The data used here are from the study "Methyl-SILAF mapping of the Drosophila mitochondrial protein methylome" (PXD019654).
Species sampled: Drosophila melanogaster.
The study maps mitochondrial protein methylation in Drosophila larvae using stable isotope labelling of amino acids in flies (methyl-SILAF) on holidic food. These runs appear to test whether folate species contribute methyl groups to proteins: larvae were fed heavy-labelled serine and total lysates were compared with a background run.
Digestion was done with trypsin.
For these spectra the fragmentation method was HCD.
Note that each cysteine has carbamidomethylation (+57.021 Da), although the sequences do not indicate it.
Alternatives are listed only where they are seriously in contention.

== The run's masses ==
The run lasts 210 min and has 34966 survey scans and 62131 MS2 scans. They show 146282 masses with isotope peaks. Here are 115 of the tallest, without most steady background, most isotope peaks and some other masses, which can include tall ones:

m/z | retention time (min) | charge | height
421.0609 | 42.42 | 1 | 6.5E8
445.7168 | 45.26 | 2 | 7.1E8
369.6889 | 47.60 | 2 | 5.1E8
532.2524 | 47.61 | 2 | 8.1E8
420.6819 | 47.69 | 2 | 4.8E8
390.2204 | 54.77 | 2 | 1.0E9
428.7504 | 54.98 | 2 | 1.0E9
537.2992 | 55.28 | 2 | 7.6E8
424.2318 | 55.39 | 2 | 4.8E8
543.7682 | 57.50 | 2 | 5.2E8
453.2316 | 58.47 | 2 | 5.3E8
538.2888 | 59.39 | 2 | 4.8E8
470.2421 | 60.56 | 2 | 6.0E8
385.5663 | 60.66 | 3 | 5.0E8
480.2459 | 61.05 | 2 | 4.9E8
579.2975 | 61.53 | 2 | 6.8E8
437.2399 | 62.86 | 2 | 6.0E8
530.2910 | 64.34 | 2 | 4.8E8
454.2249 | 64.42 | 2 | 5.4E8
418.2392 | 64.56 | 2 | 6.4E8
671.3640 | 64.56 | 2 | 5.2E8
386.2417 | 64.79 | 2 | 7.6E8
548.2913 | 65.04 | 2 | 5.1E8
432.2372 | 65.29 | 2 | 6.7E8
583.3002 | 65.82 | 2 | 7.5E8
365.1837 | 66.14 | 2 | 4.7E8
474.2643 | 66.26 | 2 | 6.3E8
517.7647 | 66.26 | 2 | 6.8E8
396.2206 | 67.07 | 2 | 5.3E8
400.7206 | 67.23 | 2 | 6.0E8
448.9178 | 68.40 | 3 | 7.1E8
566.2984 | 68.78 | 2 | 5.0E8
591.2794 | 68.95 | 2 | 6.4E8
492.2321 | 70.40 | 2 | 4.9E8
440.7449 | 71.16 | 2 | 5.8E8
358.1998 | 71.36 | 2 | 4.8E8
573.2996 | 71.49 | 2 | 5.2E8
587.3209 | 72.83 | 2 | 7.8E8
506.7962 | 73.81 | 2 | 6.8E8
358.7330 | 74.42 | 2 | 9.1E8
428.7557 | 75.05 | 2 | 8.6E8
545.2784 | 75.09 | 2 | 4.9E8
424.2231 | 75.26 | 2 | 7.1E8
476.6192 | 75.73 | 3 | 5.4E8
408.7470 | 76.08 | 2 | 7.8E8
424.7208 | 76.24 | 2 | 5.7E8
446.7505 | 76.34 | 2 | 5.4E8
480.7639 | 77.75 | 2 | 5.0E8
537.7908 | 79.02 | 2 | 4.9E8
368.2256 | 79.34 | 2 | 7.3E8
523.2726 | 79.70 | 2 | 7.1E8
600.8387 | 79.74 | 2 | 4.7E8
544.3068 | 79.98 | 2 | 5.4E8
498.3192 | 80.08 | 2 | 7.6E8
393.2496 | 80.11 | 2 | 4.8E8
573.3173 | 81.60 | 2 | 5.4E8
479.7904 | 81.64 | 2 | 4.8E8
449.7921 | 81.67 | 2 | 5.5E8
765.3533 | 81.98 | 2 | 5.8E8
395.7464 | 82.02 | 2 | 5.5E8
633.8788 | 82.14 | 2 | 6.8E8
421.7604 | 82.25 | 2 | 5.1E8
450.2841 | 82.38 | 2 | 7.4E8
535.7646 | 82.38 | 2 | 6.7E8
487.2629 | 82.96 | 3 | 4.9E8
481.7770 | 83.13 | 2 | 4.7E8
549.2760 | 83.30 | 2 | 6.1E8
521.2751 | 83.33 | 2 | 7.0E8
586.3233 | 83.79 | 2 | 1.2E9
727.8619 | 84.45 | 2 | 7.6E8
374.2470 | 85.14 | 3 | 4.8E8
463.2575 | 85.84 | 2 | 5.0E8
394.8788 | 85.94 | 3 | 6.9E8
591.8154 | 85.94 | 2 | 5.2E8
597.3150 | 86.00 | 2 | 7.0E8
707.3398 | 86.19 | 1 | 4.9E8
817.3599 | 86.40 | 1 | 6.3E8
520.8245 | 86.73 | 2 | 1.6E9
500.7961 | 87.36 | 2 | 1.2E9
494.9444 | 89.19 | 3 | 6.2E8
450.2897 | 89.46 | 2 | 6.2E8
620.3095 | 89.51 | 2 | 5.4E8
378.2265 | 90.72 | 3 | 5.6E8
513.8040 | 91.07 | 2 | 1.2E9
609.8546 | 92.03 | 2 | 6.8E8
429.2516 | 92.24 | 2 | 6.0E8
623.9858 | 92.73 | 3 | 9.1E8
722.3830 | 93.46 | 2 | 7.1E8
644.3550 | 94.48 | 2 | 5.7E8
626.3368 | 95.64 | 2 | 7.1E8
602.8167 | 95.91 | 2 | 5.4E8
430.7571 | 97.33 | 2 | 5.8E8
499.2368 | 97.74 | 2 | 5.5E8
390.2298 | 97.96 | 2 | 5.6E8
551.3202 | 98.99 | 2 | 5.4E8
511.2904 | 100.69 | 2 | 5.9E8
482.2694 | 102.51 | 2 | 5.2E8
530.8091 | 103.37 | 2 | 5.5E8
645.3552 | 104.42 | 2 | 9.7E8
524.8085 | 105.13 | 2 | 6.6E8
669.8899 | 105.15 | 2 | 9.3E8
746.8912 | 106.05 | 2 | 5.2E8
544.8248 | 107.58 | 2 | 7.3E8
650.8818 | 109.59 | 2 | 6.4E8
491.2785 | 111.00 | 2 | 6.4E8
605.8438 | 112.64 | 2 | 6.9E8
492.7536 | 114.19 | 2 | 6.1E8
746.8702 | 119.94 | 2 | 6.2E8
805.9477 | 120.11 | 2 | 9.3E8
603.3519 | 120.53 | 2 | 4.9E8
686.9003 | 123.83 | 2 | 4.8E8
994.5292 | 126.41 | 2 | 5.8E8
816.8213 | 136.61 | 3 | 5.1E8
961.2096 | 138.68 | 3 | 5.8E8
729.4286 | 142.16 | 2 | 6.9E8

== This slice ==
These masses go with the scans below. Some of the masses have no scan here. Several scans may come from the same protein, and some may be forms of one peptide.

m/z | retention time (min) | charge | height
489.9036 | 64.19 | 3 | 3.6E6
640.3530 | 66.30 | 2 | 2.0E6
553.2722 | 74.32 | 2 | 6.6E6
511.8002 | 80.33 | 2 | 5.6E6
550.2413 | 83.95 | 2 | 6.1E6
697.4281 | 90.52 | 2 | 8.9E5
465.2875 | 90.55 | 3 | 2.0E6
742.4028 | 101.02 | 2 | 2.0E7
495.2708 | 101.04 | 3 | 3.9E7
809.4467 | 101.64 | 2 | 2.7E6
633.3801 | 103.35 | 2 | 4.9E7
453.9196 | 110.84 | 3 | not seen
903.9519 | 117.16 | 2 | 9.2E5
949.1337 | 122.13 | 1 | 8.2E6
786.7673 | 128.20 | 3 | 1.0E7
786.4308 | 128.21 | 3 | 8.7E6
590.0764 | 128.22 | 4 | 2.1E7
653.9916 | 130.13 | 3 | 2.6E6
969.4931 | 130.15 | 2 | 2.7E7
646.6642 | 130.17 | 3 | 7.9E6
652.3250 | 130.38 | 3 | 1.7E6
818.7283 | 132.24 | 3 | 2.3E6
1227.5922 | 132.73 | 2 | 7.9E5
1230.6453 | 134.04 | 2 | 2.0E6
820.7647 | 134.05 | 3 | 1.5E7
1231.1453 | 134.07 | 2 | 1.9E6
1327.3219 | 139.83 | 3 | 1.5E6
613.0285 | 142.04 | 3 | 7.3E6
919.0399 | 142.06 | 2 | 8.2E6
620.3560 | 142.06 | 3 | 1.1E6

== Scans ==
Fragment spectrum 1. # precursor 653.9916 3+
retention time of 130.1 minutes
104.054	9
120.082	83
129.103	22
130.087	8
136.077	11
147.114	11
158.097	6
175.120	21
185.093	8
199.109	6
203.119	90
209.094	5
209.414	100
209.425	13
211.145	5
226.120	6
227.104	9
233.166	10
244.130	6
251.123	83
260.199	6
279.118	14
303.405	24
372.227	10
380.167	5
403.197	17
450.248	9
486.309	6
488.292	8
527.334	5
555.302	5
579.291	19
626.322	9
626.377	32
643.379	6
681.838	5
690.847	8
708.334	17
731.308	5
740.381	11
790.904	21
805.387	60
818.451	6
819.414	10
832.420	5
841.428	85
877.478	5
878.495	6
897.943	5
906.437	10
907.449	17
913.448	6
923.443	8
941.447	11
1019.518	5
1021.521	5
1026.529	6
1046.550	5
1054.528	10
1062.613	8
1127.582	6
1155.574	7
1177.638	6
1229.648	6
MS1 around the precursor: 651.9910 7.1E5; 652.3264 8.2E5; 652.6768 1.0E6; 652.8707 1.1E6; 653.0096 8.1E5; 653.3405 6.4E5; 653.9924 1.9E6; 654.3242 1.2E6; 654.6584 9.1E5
Proposed sequence: FMTTVEPLLTPEEFQR plus a sodium ion in place of a proton (+21.982 Da), site not determined
Est. probability: 90%
Source protein: Carnitine O-Acetyl-Transferase, isoform A (CRAT, Q9VI16)
Labelled peaks: 175.120 [y1], 450.248 [y3], 579.291 [y4], 708.334 [y5], 805.387 [y6], 403.197 [y6++], 906.437 [y7], 1019.518 [y8], 1229.648 [y10], 690.847 [y11++], 740.381 [y12++], 790.904 [y13++], 841.428 [y14++], 279.118 [b2], 380.167 [b3], 731.308 [b6], 941.447 [b8], 1054.528 [b9], 1155.574 [b10], 681.838 [y11-H2O++], 832.420 [y14-H2O++], 897.943 [y15-H2O++], 923.443 [b8-H2O], 251.123 [a2], 913.448 [a8], 1026.529 [a9], 1127.582 [a10], 199.109 [int TP], 209.094 [int PE-H2O], 211.145 [int PL], 227.104 [int PE], 104.054 [immonium M], 120.082 [immonium F]

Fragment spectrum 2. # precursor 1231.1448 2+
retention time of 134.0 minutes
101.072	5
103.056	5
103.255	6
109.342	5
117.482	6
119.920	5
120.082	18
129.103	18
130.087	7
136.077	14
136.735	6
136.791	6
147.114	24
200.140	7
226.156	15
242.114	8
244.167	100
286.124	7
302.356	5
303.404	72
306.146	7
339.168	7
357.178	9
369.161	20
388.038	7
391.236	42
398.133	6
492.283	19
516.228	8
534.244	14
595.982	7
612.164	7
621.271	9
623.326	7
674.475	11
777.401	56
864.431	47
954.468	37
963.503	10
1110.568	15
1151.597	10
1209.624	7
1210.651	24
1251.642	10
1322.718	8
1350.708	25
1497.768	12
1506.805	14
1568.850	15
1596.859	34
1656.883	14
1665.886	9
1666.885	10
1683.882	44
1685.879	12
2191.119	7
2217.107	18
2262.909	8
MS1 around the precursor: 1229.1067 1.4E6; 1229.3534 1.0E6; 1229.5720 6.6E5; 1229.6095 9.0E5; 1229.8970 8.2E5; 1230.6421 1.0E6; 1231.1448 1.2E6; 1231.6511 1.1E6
Proposed sequence: AAYLTYRDPVTVFVSPGMTFPK as its M+1 isotope
Est. probability: 99%
Source protein: Carnitine O-Acetyl-Transferase, isoform A (CRAT, Q9VI16)
Labelled peaks: 147.114 [y1], 244.167 [y2], 391.236 [y3], 492.283 [y4], 623.326 [y5], 777.401 [y7], 864.431 [y8], 963.503 [y9], 1110.568 [y10], 1506.805 [y14], 306.146 [b3], 954.468 [b8], 1251.642 [b11], 1350.708 [b12], 1497.768 [b13], 1596.859 [b14], 1683.882 [b15], 2217.107 [b20], 129.103 [y1-H2O], 130.087 [y1-NH3], 226.156 [y2-H2O], 1665.886 [b15-H2O], 1322.718 [a12], 1568.850 [a14], 242.114 [int SPG], 286.124 [int PGM], 120.082 [immonium F], 136.077 [immonium Y], 1666.885 [b15-H2O isotope]

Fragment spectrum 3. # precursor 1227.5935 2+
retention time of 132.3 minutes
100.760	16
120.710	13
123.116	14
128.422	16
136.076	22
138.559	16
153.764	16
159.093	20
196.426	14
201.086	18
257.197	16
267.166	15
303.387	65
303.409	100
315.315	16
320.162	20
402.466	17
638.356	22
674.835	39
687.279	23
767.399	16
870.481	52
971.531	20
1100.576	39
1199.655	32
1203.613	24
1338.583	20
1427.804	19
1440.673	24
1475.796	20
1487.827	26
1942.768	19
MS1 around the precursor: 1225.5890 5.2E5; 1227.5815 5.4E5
Proposed sequence: DNWAEAYEYLVETPGNRDALK
Est. probability: 90%
Source protein: Carnitine O-Acetyl-Transferase, isoform A (CRAT, Q9VI16)
Labelled peaks: 870.481 [y8], 971.531 [y9], 1100.576 [y10], 1199.655 [y11], 1475.796 [y13], 687.279 [b6], 136.076 [immonium Y], 159.093 [immonium W]

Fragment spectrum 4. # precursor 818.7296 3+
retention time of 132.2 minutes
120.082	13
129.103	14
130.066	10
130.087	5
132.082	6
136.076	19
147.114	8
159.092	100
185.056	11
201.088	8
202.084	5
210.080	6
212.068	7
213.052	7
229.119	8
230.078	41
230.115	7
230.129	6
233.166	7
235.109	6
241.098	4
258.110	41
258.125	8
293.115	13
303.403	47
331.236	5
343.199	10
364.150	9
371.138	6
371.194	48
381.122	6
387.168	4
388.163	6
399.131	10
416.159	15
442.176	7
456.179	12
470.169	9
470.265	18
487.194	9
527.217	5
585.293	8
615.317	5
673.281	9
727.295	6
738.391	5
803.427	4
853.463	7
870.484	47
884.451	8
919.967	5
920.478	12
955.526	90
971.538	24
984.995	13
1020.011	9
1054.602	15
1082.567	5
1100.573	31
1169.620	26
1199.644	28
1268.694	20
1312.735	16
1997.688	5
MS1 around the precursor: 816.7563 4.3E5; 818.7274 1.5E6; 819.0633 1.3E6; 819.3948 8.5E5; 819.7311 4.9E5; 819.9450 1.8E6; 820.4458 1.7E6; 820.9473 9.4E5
Same neutral mass as scan 3, in a different charge state and at about the same time. Shared peaks include that scan's y8, y9, y10 and y11.
Proposed sequence: DNWAEAYEYLVETPGNRDALK
Est. probability: 99%
Source protein: Carnitine O-Acetyl-Transferase, isoform A (CRAT, Q9VI16)
Labelled peaks: 147.114 [y1], 331.236 [y3], 870.484 [y8], 971.538 [y9], 1100.573 [y10], 1199.644 [y11], 1312.735 [y12], 884.451 [y15++], 919.967 [y16++], 1020.011 [y18++], 230.078 [b2], 416.159 [b3], 487.194 [b4], 129.103 [y1-H2O], 130.087 [y1-NH3], 853.463 [y8-NH3], 1082.567 [y10-H2O], 212.068 [b2-H2O], 213.052 [b2-NH3], 399.131 [b3-NH3], 470.169 [b4-NH3], 202.084 [a2], 388.163 [a3], 201.088 [int AE], 229.119 [int VE], 230.129 [int WA-CO], 235.109 [int AY], 258.125 [int WA], 293.115 [int YE], 364.150 [int EAY], 387.168 [int WAE], 456.179 [int YEY], 527.217 [int AYEY], 136.076 [immonium Y], 159.092 [immonium W]

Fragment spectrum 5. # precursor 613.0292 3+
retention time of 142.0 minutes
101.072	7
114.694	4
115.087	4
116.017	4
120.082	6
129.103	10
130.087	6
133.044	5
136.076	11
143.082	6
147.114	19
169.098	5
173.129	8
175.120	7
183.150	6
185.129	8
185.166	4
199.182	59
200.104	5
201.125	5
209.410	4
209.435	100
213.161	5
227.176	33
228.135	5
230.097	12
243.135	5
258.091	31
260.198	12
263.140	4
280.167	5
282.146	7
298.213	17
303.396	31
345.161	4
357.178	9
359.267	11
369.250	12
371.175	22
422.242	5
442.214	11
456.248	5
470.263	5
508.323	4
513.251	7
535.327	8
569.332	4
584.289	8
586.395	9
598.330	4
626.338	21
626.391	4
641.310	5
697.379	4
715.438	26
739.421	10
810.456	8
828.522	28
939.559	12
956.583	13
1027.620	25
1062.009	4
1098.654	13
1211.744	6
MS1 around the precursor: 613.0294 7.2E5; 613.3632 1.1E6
Proposed sequence: LIAAPCLAAQLENIVLK
Est. probability: 99%
Source protein: Carnitine O-Acetyl-Transferase, isoform A (CRAT, Q9VI16)
Labelled peaks: 147.114 [y1], 260.198 [y2], 359.267 [y3], 586.395 [y5], 715.438 [y6], 828.522 [y7], 956.583 [y8], 1027.620 [y9], 1098.654 [y10], 1211.744 [y11], 227.176 [b2], 298.213 [b3], 369.250 [b4], 626.338 [b6], 739.421 [b7], 810.456 [b8], 129.103 [y1-H2O], 130.087 [y1-NH3], 939.559 [y8-NH3], 199.182 [a2], 115.087 [int AA-CO], 143.082 [int AA], 169.098 [int AP], 185.129 [int IA], 185.166 [int IV-CO], 200.104 [int AQ], 213.161 [int IV], 228.135 [int NI], 230.097 [int PC-CO], 243.135 [int LE], 258.091 [int PC], 345.161 [int CLA], 357.178 [int LEN], 371.175 [int PCL], 442.214 [int APCL], 456.248 [int ENIV], 470.263 [int LENI], 513.251 [int PCLAA], 641.310 [int PCLAAQ], 101.072 [immonium Q], 133.044 [immonium C(cam)]

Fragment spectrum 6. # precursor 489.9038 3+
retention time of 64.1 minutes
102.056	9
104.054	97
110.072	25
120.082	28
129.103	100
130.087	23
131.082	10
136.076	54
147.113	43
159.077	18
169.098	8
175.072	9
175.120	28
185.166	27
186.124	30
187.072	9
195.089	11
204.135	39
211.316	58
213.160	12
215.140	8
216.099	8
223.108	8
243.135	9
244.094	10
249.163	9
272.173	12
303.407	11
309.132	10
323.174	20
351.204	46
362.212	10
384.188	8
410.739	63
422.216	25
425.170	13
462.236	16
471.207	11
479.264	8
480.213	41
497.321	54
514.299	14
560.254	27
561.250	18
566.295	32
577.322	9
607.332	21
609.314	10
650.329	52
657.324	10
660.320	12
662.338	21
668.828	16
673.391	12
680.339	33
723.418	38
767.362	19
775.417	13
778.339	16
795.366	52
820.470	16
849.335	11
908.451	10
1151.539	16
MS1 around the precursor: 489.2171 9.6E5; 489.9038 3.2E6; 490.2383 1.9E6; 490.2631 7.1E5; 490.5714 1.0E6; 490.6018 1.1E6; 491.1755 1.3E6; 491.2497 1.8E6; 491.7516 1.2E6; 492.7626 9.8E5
Proposed sequence: MGKNELDNSQFGK
Est. probability: 99%
Source protein: Carnitine O-Acetyl-Transferase, isoform A (CRAT, Q9VI16)
Labelled peaks: 147.113 [y1], 204.135 [y2], 351.204 [y3], 479.264 [y4], 566.295 [y5], 680.339 [y6], 795.366 [y7], 908.451 [y8], 1151.539 [y10], 668.828 [y12++], 560.254 [b5], 129.103 [y1-H2O], 130.087 [y1-NH3], 186.124 [y2-H2O], 462.236 [y4-NH3], 778.339 [y7-NH3], 660.320 [y12-NH3++], 102.056 [immonium E], 104.054 [immonium M], 120.082 [immonium F]

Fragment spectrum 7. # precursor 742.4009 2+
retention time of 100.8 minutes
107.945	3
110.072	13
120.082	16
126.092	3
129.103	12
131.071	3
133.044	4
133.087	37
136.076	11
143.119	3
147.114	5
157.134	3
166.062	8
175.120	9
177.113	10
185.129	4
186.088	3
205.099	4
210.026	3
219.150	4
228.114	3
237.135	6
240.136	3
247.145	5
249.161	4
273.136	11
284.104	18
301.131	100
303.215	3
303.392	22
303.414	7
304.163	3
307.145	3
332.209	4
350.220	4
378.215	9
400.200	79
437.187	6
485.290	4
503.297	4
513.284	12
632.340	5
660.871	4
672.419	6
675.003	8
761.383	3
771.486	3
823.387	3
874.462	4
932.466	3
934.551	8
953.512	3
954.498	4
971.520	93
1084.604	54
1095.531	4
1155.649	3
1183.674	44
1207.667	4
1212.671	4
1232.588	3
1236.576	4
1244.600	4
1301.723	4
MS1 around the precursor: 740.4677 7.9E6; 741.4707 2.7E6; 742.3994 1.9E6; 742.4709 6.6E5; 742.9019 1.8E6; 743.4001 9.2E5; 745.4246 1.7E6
Proposed sequence: YHVLPLEETLNR
Est. probability: 99%
Source protein: Carnitine O-Acetyl-Transferase, isoform A (CRAT, Q9VI16)
Labelled peaks: 175.120 [y1], 503.297 [y4], 632.340 [y5], 761.383 [y6], 874.462 [y7], 971.520 [y8], 1084.604 [y9], 1183.674 [y10], 660.871 [y11++], 301.131 [b2], 400.200 [b3], 513.284 [b4], 485.290 [y4-H2O], 953.512 [y8-H2O], 954.498 [y8-NH3], 273.136 [a2], 237.135 [int HV], 350.220 [int HVL], 110.072 [immonium H], 136.076 [immonium Y]

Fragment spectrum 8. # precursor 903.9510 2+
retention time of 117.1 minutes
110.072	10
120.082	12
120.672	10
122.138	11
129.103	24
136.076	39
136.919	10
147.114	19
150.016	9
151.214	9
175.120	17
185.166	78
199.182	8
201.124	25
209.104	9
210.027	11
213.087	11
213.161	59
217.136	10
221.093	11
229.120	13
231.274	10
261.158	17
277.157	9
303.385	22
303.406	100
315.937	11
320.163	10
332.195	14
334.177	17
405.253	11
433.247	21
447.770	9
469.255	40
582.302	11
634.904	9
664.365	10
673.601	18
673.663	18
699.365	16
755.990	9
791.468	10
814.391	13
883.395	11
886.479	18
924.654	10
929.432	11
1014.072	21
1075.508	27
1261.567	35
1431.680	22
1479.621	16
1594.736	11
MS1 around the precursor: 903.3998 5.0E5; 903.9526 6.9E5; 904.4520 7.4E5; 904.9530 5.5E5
Proposed sequence: VIYGLGEFNDMVHANK
Est. probability: 99%
Source protein: Carnitine O-Acetyl-Transferase, isoform A (CRAT, Q9VI16)
Labelled peaks: 147.114 [y1], 261.158 [y2], 332.195 [y3], 469.255 [y4], 699.365 [y6], 814.391 [y7], 1075.508 [y9], 1261.567 [y11], 1431.680 [y13], 1594.736 [y14], 213.161 [b2], 433.247 [b4], 129.103 [y1-H2O], 185.166 [a2], 405.253 [a4], 209.104 [int HA], 221.093 [int YG], 277.157 [int IY], 334.177 [int IYG], 110.072 [immonium H], 120.082 [immonium F], 136.076 [immonium Y]

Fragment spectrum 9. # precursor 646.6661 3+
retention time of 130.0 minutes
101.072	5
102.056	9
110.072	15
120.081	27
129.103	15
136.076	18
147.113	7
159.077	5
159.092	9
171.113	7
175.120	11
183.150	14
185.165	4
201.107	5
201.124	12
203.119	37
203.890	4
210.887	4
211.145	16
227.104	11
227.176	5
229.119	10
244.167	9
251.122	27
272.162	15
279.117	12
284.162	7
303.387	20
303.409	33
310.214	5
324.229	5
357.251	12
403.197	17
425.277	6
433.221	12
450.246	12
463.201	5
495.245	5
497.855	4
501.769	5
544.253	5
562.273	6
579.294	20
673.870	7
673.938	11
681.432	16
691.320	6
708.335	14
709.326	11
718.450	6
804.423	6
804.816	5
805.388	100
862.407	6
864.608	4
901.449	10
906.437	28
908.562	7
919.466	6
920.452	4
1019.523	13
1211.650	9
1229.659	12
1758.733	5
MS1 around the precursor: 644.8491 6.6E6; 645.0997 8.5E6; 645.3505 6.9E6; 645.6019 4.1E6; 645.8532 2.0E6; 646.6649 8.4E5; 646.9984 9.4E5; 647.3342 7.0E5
Against scan 1, this peptide measures about 21.98 Da lighter. Shared peaks include that scan's y3, y4, y5, y6, y6++, y7, y8 and y10. Shifted by that mass: that scan's b6 to 709.326, b8 to 919.466.
Proposed sequence: FMTTVEPLLTPEEFQR
Est. probability: 99%
Source protein: Carnitine O-Acetyl-Transferase, isoform A (CRAT, Q9VI16)
Labelled peaks: 175.120 [y1], 450.246 [y3], 579.294 [y4], 708.335 [y5], 805.388 [y6], 403.197 [y6++], 906.437 [y7], 1019.523 [y8], 1229.659 [y10], 279.117 [b2], 709.326 [b6], 919.466 [b8], 433.221 [y3-NH3], 1211.650 [y10-H2O], 463.201 [b4-H2O], 562.273 [b5-H2O], 691.320 [b6-H2O], 901.449 [b8-H2O], 251.122 [a2], 183.150 [int PL-CO], 201.124 [int TV], 211.145 [int PL], 227.104 [int EP], 227.176 [int LL], 229.119 [int VE], 324.229 [int PLL], 425.277 [int PLLT], 101.072 [immonium Q], 102.056 [immonium E], 120.081 [immonium F]

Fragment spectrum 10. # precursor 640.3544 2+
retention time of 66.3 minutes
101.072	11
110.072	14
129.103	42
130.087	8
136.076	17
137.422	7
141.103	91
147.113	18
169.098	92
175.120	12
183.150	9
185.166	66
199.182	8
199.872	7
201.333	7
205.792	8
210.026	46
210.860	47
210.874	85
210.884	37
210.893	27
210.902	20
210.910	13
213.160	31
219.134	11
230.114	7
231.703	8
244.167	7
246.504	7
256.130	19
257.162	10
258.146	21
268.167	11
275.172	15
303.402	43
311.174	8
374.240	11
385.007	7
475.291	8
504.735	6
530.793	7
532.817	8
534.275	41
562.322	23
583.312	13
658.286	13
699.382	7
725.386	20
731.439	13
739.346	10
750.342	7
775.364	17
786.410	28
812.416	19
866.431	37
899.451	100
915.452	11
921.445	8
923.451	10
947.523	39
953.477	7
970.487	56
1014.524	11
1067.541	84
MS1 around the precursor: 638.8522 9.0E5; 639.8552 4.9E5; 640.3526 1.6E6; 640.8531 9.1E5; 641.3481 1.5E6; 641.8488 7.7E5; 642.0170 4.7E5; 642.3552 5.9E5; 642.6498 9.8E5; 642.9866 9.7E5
Proposed sequence: VLPASSYSTVQK
Est. probability: 99%
Source protein: Carnitine O-Acetyl-Transferase, isoform A (CRAT, Q9VI16)
Labelled peaks: 147.113 [y1], 275.172 [y2], 374.240 [y3], 475.291 [y4], 562.322 [y5], 725.386 [y6], 812.416 [y7], 899.451 [y8], 970.487 [y9], 1067.541 [y10], 534.275 [y10++], 213.160 [b2], 129.103 [y1-H2O], 130.087 [y1-NH3], 257.162 [y2-H2O], 258.146 [y2-NH3], 185.166 [a2], 256.130 [int PAS], 101.072 [immonium Q], 136.076 [immonium Y]

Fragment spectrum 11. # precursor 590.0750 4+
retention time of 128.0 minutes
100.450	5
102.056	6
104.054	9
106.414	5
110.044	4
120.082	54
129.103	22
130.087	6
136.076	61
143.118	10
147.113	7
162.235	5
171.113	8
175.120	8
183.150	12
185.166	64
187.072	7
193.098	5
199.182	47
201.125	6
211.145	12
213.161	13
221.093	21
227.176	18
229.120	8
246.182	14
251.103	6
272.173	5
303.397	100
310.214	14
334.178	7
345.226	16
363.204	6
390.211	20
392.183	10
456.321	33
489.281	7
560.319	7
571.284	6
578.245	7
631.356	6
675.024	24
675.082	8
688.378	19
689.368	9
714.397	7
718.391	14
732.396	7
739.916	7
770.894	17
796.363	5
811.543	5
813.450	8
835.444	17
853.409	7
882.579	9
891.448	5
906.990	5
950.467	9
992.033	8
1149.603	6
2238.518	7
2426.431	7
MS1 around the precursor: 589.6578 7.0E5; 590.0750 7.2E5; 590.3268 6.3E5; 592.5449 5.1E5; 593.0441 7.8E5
Relative to scan 8, this peptide measures about 550.38 Da heavier. The peaks in common include that scan's b2 and y1. Moved by the same mass: that scan's y2 to 811.543 (y7 here), y3 to 882.579 (y8 here).
Proposed sequence: VIYGLGEFNDMVHANKIPIVK
Est. probability: 90%
Source protein: Carnitine O-Acetyl-Transferase, isoform A (CRAT, Q9VI16)
Labelled peaks: 147.113 [y1], 246.182 [y2], 456.321 [y4], 811.543 [y7], 882.579 [y8], 739.916 [y13++], 813.450 [y14++], 213.161 [b2], 732.396 [b7], 129.103 [y1-H2O], 130.087 [y1-NH3], 185.166 [a2], 310.214 [int PIV], 334.178 [int IYG], 102.056 [immonium E], 104.054 [immonium M], 120.082 [immonium F], 136.076 [immonium Y]

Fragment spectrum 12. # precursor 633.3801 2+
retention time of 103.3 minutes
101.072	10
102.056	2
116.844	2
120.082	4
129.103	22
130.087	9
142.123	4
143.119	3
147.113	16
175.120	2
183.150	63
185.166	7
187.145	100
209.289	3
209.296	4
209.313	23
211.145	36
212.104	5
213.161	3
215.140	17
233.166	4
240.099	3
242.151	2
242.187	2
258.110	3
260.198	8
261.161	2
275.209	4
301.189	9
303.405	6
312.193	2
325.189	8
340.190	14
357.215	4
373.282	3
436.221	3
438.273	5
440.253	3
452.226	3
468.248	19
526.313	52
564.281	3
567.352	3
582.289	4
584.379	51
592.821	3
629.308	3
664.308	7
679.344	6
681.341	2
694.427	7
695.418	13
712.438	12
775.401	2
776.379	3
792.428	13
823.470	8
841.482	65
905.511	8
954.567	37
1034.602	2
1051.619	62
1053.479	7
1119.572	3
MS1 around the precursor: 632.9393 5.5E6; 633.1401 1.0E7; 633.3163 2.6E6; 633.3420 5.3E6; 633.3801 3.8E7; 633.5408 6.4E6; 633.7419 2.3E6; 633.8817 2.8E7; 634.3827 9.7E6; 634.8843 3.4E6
Proposed sequence: TIPLEQPNLLK
Est. probability: 99%
Source protein: Carnitine O-Acetyl-Transferase, isoform A (CRAT, Q9VI16)
Labelled peaks: 147.113 [y1], 260.198 [y2], 373.282 [y3], 584.379 [y5], 712.438 [y6], 841.482 [y7], 954.567 [y8], 1051.619 [y9], 526.313 [y9++], 215.140 [b2], 312.193 [b3], 129.103 [y1-H2O], 130.087 [y1-NH3], 242.187 [y2-H2O], 567.352 [y5-NH3], 695.418 [y6-NH3], 823.470 [y7-H2O], 1034.602 [y9-NH3], 187.145 [a2], 183.150 [int IP-CO], 211.145 [int IP], 212.104 [int PN], 240.099 [int EQ-H2O], 258.110 [int EQ], 325.189 [int PNL], 340.190 [int PLE], 438.273 [int PNLL], 468.248 [int PLEQ], 679.344 [int PLEQPN], 101.072 [immonium Q], 102.056 [immonium E]

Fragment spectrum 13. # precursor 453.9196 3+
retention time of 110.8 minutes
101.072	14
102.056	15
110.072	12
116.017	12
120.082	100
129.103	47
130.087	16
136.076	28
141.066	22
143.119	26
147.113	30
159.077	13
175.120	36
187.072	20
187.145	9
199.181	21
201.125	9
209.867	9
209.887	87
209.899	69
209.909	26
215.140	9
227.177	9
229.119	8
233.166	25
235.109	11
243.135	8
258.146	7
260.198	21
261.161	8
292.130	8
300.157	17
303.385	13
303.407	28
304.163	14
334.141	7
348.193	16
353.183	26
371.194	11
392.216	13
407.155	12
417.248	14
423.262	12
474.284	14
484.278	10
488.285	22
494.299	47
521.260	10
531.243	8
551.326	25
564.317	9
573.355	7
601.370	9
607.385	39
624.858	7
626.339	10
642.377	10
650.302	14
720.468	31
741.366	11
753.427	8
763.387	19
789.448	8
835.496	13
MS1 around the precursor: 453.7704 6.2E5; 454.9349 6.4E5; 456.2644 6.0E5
Proposed sequence: ELQLLLEETGSK
Est. probability: 90%
Source protein: Carnitine O-Acetyl-Transferase, isoform A (CRAT, Q9VI16)
Labelled peaks: 147.113 [y1], 392.216 [y4], 521.260 [y5], 650.302 [y6], 763.387 [y7], 243.135 [b2], 371.194 [b3], 484.278 [b4], 129.103 [y1-H2O], 130.087 [y1-NH3], 353.183 [b3-H2O], 102.056 [a1], 215.140 [a2], 101.072 [immonium Q]
Probable co-eluting peptide: RLFGVSTLDVVR (3+), giving 175.120 [y1], 474.284 [b4], 488.285 [y4], 573.355 [b5], 601.370 [y5], 789.448 [y7]

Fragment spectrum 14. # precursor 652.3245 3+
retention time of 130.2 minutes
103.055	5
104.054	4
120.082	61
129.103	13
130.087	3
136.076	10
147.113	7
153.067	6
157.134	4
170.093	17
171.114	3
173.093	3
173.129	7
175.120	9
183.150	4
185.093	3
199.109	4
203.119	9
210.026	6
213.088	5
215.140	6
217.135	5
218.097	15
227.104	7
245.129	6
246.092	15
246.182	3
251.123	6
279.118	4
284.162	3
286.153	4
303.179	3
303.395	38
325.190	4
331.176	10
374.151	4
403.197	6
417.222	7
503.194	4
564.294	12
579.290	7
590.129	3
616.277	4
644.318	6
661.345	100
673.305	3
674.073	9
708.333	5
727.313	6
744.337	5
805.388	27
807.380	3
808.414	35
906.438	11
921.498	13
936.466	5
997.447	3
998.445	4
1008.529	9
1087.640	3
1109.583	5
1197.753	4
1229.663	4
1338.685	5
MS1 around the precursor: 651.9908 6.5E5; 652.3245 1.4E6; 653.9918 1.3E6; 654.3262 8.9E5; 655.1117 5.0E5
Proposed sequence: FM[+15.9949]TTVEPLLTPEEFQR as its M+1 isotope
Est. probability: 70%
Source protein: Carnitine O-Acetyl-Transferase, isoform A (CRAT, Q9VI16), if the peptide is right
Labelled peaks: 175.120 [y1], 303.179 [y2], 579.290 [y4], 708.333 [y5], 805.388 [y6], 403.197 [y6++], 906.438 [y7], 1229.663 [y10], 286.153 [y2-NH3], 104.054 [immonium M], 120.082 [immonium F]

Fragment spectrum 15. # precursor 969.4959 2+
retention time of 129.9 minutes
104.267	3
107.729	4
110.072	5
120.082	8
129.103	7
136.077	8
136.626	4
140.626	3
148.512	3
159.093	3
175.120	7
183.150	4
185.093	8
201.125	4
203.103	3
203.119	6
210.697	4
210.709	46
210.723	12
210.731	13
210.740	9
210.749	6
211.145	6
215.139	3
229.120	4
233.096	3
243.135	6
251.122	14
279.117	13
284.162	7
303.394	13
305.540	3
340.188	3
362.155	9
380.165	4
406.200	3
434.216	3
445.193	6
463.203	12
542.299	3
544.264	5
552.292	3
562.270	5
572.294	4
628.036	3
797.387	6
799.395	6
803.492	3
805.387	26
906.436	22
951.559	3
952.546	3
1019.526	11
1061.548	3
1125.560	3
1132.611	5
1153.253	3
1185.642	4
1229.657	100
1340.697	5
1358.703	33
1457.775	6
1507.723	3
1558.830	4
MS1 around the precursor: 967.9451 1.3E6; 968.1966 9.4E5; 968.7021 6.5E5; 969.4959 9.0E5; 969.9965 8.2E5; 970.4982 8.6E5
The same neutral mass as scan 9, in a different charge state and at about the same time. The peaks in common include that scan's b2, y1, y6, y7, y8 and y10.
Proposed sequence: FMTTVEPLLTPEEFQR
Est. probability: 99%
Source protein: Carnitine O-Acetyl-Transferase, isoform A (CRAT, Q9VI16)
Labelled peaks: 175.120 [y1], 805.387 [y6], 906.436 [y7], 1019.526 [y8], 1132.611 [y9], 1229.657 [y10], 1358.703 [y11], 1457.775 [y12], 1558.830 [y13], 279.117 [b2], 380.165 [b3], 1340.697 [y11-H2O], 362.155 [b3-H2O], 463.203 [b4-H2O], 562.270 [b5-H2O], 251.122 [a2], 183.150 [int PL-CO], 185.093 [int TT-H2O], 201.125 [int TV], 203.103 [int TT], 211.145 [int PL], 215.139 [int LT], 229.120 [int VE], 233.096 [int MT], 340.188 [int EPL], 120.082 [immonium F]

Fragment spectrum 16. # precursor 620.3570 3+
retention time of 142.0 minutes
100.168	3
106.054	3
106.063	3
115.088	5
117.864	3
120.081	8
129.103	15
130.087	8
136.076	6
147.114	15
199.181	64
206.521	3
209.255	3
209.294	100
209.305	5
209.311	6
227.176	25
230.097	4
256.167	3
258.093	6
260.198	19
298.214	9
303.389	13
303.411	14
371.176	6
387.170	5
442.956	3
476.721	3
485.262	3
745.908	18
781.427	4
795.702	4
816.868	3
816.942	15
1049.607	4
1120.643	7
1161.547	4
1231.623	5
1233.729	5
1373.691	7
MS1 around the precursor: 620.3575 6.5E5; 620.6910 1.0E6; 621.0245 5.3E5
Compared with scan 5, the neutral mass is about 21.98 Da heavier. Shared peaks include that scan's b2, b3, y1 and y2. Shifted by that mass: that scan's y9 to 1049.607, y10 to 1120.643, y11 to 1233.729.
Proposed sequence: LIAAPCLAAQLENIVLK, carrying a sodium ion in place of a proton (+21.982 Da) at an undetermined site
Est. probability: 90%
Source protein: Carnitine O-Acetyl-Transferase, isoform A (CRAT, Q9VI16)
Labelled peaks: 147.114 [y1], 260.198 [y2], 1049.607 [y9], 1120.643 [y10], 1233.729 [y11], 745.908 [y13++], 781.427 [y14++], 816.942 [y15++], 227.176 [b2], 298.214 [b3], 129.103 [y1-H2O], 130.087 [y1-NH3], 199.181 [a2], 230.097 [int PC-CO], 256.167 [int IAA], 258.093 [int PC], 371.176 [int PCL]

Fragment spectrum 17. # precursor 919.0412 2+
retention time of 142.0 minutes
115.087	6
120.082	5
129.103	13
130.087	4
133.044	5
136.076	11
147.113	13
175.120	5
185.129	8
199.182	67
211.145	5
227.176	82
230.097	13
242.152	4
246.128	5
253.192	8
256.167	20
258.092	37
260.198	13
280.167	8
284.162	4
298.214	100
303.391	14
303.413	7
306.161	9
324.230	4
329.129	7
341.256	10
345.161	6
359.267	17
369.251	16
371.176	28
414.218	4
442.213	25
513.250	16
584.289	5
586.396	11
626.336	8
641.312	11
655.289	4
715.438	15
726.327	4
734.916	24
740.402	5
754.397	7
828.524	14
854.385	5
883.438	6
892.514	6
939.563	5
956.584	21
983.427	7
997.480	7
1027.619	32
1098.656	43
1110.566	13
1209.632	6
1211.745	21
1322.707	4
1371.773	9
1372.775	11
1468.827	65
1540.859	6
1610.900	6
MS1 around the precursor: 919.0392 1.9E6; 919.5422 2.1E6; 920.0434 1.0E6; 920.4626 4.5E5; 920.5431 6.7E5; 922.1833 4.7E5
The same neutral mass as scan 5, at another charge and at about the same time. Shared peaks include scan 5's y3, y5, y6, y7, y8, y9, y10 and y11.
Proposed sequence: LIAAPCLAAQLENIVLK
Est. probability: 99%
Source protein: Carnitine O-Acetyl-Transferase, isoform A (CRAT, Q9VI16)
Labelled peaks: 147.113 [y1], 260.198 [y2], 359.267 [y3], 586.396 [y5], 715.438 [y6], 828.524 [y7], 956.584 [y8], 1027.619 [y9], 1098.656 [y10], 1211.745 [y11], 1371.773 [y12], 1468.827 [y13], 734.916 [y13++], 1610.900 [y15], 227.176 [b2], 298.214 [b3], 369.251 [b4], 626.336 [b6], 129.103 [y1-H2O], 130.087 [y1-NH3], 341.256 [y3-H2O], 939.563 [y8-NH3], 199.182 [a2], 185.129 [int IA], 230.097 [int PC-CO], 242.152 [int QL], 256.167 [int IAA], 258.092 [int PC], 329.129 [int APC], 345.161 [int CLA], 371.176 [int PCL], 442.213 [int APCL], 513.250 [int PCLAA], 641.312 [int PCLAAQ], 133.044 [immonium C(cam)], 1372.775 [y12 isotope]

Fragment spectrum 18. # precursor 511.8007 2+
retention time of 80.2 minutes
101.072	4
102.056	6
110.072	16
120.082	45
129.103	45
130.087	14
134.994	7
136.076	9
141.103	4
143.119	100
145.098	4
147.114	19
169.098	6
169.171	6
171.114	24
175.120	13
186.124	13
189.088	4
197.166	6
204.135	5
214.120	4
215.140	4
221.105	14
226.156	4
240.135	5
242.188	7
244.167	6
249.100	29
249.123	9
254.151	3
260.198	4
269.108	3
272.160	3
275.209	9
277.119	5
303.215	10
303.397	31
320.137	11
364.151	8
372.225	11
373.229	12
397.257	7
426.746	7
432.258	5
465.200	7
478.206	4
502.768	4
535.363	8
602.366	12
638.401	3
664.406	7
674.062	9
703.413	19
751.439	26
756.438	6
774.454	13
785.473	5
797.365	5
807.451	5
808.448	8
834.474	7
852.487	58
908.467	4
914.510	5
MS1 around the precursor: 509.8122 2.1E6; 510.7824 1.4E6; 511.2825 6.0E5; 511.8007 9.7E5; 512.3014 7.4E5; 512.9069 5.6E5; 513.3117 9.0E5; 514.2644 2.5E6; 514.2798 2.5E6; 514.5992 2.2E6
Proposed sequence: GITSEFLKK
Est. probability: 99%
Source protein: Carnitine O-Acetyl-Transferase, isoform A (CRAT, Q9VI16)
Labelled peaks: 147.114 [y1], 275.209 [y2], 535.363 [y4], 664.406 [y5], 751.439 [y6], 852.487 [y7], 426.746 [y7++], 171.114 [b2], 272.160 [b3], 129.103 [y1-H2O], 130.087 [y1-NH3], 834.474 [y7-H2O], 254.151 [b3-H2O], 143.119 [a2], 244.167 [a3], 189.088 [int TS], 215.140 [int IT], 242.188 [int LK], 249.123 [int EF-CO], 277.119 [int EF], 364.151 [int SEF], 465.200 [int TSEF], 102.056 [immonium E], 120.082 [immonium F]

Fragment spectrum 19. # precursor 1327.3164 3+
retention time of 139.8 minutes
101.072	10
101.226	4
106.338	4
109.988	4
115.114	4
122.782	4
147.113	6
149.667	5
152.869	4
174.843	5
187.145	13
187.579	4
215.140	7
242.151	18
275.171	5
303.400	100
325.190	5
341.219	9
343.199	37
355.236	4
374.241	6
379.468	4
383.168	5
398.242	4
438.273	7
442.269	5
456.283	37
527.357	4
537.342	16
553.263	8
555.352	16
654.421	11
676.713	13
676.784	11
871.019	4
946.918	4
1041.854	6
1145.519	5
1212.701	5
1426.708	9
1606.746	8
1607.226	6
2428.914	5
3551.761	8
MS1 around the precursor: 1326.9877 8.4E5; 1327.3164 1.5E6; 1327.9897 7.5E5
Proposed sequence: TIQLVVNPN[+0.9840]GNVGFTYEHSPAEGQPIAMMMDYVVQK as its M+1 isotope
Est. probability: 40%
Runners-up: TIQLVVNPNGN[+0.9840]VGFTYEHSPAEGQPIAMMMDYVVQK as its M+1 isotope (10%); TIQLVVN[+0.9840]PNGNVGFTYEHSPAEGQPIAMMMDYVVQK as its M+1 isotope (5%)
Source protein: Carnitine O-Acetyl-Transferase, isoform A (CRAT, Q9VI16), if the peptide is right
Labelled peaks for the leading candidate: 147.113 [y1], 275.171 [y2], 374.241 [y3], 215.140 [b2], 343.199 [b3], 456.283 [b4], 555.352 [b5], 654.421 [b6], 325.190 [b3-H2O], 438.273 [b4-H2O], 537.342 [b5-H2O], 187.145 [a2], 527.357 [a5], 341.219 [int QLV], 355.236 [int IQL], 101.072 [immonium Q]

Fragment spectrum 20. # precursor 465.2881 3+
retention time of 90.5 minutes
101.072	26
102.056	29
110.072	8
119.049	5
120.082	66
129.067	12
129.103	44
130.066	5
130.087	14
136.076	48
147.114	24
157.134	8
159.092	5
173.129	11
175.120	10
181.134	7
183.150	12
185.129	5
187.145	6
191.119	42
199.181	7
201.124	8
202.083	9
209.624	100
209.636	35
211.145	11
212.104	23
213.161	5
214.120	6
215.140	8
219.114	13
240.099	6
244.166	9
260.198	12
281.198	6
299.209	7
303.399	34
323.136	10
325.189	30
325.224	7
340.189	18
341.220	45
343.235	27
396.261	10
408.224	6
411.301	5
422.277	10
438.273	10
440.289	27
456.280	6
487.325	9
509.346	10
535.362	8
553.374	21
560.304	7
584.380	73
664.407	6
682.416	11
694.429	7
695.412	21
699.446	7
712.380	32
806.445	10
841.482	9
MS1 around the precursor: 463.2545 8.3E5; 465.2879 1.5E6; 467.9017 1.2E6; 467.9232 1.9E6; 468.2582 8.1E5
Compared with scan 12, this peptide measures about 128.10 Da heavier. Shared peaks include scan 12's y1, y2, y5 and y7. Moved by the same mass: scan 12's b2 to 343.235 (b3 here), b3 to 440.289 (b4 here).
Proposed sequence: KTIPLEQPNLLK
Est. probability: 99%
Source protein: Carnitine O-Acetyl-Transferase, isoform A (CRAT, Q9VI16)
Labelled peaks: 147.114 [y1], 260.198 [y2], 187.145 [y3++], 487.325 [y4], 244.166 [y4++], 584.380 [y5], 841.482 [y7], 343.235 [b3], 440.289 [b4], 553.374 [b5], 682.416 [b6], 129.103 [y1-H2O], 130.087 [y1-NH3], 695.412 [y6-NH3], 325.224 [b3-H2O], 422.277 [b4-H2O], 535.362 [b5-H2O], 664.407 [b6-H2O], 325.189 [int PNL], 340.189 [int PLE], 341.220 [int NLL], 438.273 [int PNLL], 101.072 [immonium Q], 102.056 [immonium E]

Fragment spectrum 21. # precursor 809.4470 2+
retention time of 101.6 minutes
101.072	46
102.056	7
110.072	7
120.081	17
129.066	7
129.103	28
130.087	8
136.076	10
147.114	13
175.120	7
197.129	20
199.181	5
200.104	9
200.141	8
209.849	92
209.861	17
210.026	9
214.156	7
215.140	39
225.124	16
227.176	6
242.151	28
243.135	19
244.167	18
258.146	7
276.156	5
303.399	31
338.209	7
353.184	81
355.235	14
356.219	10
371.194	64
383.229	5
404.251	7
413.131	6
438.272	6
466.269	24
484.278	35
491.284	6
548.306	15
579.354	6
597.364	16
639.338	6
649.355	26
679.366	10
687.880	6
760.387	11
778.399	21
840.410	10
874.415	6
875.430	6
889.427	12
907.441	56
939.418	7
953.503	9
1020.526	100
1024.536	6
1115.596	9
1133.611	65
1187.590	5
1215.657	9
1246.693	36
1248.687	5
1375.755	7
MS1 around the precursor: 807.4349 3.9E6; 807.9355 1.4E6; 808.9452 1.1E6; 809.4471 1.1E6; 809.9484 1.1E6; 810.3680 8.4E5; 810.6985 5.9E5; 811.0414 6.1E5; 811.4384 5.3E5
Proposed sequence: ELQLLLEETGSKEK as its M+1 isotope
Est. probability: 99%
Source protein: Carnitine O-Acetyl-Transferase, isoform A (CRAT, Q9VI16)
Labelled peaks: 147.114 [y1], 276.156 [y2], 404.251 [y3], 491.284 [y4], 548.306 [y5], 649.355 [y6], 778.399 [y7], 907.441 [y8], 1020.526 [y9], 1133.611 [y10], 1246.693 [y11], 687.880 [y12++], 243.135 [b2], 371.194 [b3], 484.278 [b4], 597.364 [b5], 129.103 [y1-H2O], 130.087 [y1-NH3], 258.146 [y2-H2O], 760.387 [y7-H2O], 889.427 [y8-H2O], 1115.596 [y10-H2O], 679.366 [y12-NH3++], 225.124 [b2-H2O], 353.184 [b3-H2O], 466.269 [b4-H2O], 579.354 [b5-H2O], 102.056 [a1], 215.140 [a2], 199.181 [int LL-CO], 214.156 [int LQ-CO], 227.176 [int LL], 242.151 [int LQ], 338.209 [int LLE-H2O], 355.235 [int LQL], 356.219 [int LLE], 101.072 [immonium Q]

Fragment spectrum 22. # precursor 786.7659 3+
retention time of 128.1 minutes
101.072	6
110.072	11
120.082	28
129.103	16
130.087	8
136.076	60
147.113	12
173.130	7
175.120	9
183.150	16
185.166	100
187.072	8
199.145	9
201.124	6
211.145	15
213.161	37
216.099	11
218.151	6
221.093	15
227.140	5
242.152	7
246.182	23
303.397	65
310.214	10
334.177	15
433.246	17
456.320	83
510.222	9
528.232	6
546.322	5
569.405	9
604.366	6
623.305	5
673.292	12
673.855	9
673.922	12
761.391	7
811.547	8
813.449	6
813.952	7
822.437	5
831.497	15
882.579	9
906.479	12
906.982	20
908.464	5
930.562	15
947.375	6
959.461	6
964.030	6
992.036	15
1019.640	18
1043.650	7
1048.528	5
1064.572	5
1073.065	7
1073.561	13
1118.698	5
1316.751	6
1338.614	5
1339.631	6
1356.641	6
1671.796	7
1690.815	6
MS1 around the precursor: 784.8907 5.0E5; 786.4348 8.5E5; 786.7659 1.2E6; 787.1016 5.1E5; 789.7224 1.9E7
Proposed sequence: VIYGLGEFNDMVHANKIPIVK as its M+1 isotope
Est. probability: 85%
Runners-up: VIYGLGEFN[+0.9840]DMVHANKIPIVK (15%)
The 1 Da shift has two readings: isotope or deamidation.
Source protein: Carnitine O-Acetyl-Transferase, isoform A (CRAT, Q9VI16)
Labelled peaks for the leading candidate: 147.113 [y1], 246.182 [y2], 456.320 [y4], 569.405 [y5], 811.547 [y7], 882.579 [y8], 1019.640 [y9], 813.449 [y14++], 906.479 [y16++], 1073.065 [y19++], 213.161 [b2], 433.246 [b4], 129.103 [y1-H2O], 130.087 [y1-NH3], 185.166 [a2], 183.150 [int IP-CO], 187.072 [int GE], 211.145 [int IP], 221.093 [int YG], 310.214 [int PIV], 334.177 [int IYG], 110.072 [immonium H], 120.082 [immonium F], 136.076 [immonium Y], 813.952 [y14++ isotope], 906.982 [y16++ isotope], 1073.561 [y19++ isotope]

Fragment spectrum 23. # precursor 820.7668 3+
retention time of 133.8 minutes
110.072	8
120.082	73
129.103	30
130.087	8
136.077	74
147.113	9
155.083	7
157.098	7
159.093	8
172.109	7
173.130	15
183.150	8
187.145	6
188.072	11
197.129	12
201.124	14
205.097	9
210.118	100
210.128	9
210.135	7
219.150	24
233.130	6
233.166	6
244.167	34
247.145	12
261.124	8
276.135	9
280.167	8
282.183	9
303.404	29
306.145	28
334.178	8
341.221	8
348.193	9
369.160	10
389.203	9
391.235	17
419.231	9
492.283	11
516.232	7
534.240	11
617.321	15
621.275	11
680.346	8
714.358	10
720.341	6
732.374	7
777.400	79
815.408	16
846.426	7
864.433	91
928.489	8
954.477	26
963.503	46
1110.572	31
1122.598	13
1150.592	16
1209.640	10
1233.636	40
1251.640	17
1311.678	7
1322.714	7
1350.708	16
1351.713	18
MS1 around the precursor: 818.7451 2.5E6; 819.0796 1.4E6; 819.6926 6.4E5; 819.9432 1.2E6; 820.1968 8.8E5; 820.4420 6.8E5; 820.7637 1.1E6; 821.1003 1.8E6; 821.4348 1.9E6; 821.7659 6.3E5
Proposed sequence: AAYLTYRDPVTVFVSPGMTFPK
Est. probability: 99%
Source protein: Carnitine O-Acetyl-Transferase, isoform A (CRAT, Q9VI16)
Labelled peaks: 147.113 [y1], 244.167 [y2], 391.235 [y3], 492.283 [y4], 680.346 [y6], 777.400 [y7], 389.203 [y7++], 864.433 [y8], 963.503 [y9], 1110.572 [y10], 1209.640 [y11], 306.145 [b3], 419.231 [b4], 954.477 [b8], 1150.592 [b10], 1251.640 [b11], 1350.708 [b12], 129.103 [y1-H2O], 130.087 [y1-NH3], 846.426 [y8-H2O], 1233.636 [b11-H2O], 617.321 [b11-H2O++], 1122.598 [a10], 1322.714 [a12], 155.083 [int PG], 173.130 [int VT-CO], 197.129 [int PV], 201.124 [int VT], 219.150 [int VF-CO], 247.145 [int VF], 334.178 [int FVS], 348.193 [int AYL], 534.240 [int PGMTF], 120.082 [immonium F], 136.077 [immonium Y], 1351.713 [b12 isotope]

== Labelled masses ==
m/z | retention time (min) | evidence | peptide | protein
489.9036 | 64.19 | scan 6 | MGKNELDNSQFGK | CRAT
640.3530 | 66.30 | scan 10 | VLPASSYSTVQK | CRAT
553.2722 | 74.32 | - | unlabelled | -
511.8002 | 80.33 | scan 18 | GITSEFLKK | CRAT
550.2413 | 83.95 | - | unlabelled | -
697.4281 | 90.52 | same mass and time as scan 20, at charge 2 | KTIPLEQPNLLK | CRAT
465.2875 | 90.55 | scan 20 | KTIPLEQPNLLK | CRAT
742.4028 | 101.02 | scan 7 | YHVLPLEETLNR | CRAT
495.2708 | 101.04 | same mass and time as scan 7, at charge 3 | YHVLPLEETLNR | CRAT
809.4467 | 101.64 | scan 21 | ELQLLLEETGSKEK as its M+1 isotope | CRAT
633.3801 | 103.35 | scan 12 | TIPLEQPNLLK | CRAT
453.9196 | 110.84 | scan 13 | ELQLLLEETGSK | CRAT
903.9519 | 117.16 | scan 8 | VIYGLGEFNDMVHANK | CRAT
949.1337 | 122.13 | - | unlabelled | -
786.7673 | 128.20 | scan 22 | VIYGLGEFNDMVHANKIPIVK as its M+1 isotope | CRAT
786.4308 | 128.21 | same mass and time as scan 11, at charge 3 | VIYGLGEFNDMVHANKIPIVK | CRAT
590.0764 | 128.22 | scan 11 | VIYGLGEFNDMVHANKIPIVK | CRAT
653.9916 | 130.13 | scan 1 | FMTTVEPLLTPEEFQR and a sodium ion in place of a proton (+21.982 Da), position not fixed by the fragments | CRAT
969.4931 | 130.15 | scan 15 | FMTTVEPLLTPEEFQR | CRAT
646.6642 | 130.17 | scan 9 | FMTTVEPLLTPEEFQR | CRAT
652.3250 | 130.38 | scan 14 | FM[+15.9949]TTVEPLLTPEEFQR as its M+1 isotope (uncertain) | CRAT, if the peptide is right
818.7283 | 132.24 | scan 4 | DNWAEAYEYLVETPGNRDALK | CRAT
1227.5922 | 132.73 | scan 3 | DNWAEAYEYLVETPGNRDALK | CRAT
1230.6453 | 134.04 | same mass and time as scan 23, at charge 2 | AAYLTYRDPVTVFVSPGMTFPK | CRAT
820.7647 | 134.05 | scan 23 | AAYLTYRDPVTVFVSPGMTFPK | CRAT
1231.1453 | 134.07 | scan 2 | AAYLTYRDPVTVFVSPGMTFPK as its M+1 isotope | CRAT
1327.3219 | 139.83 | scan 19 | TIQLVVNPN[+0.9840]GNVGFTYEHSPAEGQPIAMMMDYVVQK as its M+1 isotope (only a guess) | CRAT, if the peptide is right
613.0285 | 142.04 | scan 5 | LIAAPCLAAQLENIVLK | CRAT
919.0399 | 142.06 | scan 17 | LIAAPCLAAQLENIVLK | CRAT
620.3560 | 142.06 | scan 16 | LIAAPCLAAQLENIVLK, carrying a sodium ion in place of a proton (+21.982 Da) at an undetermined site | CRAT

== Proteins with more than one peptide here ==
- Scans 1, 2, 3, 4, 5, 6, 7, 8, 9, 10, 11, 12, 13, 15, 16, 17, 18, 20, 21, 22 and 23: 14 peptides of Carnitine O-Acetyl-Transferase, isoform A (CRAT, Q9VI16). These scans cover residues 54-104, 107-115, 119-132, 142-163, 179-212, 256-272 and 289-309 of its 662 residues. Scans 14 and 19 may belong here too.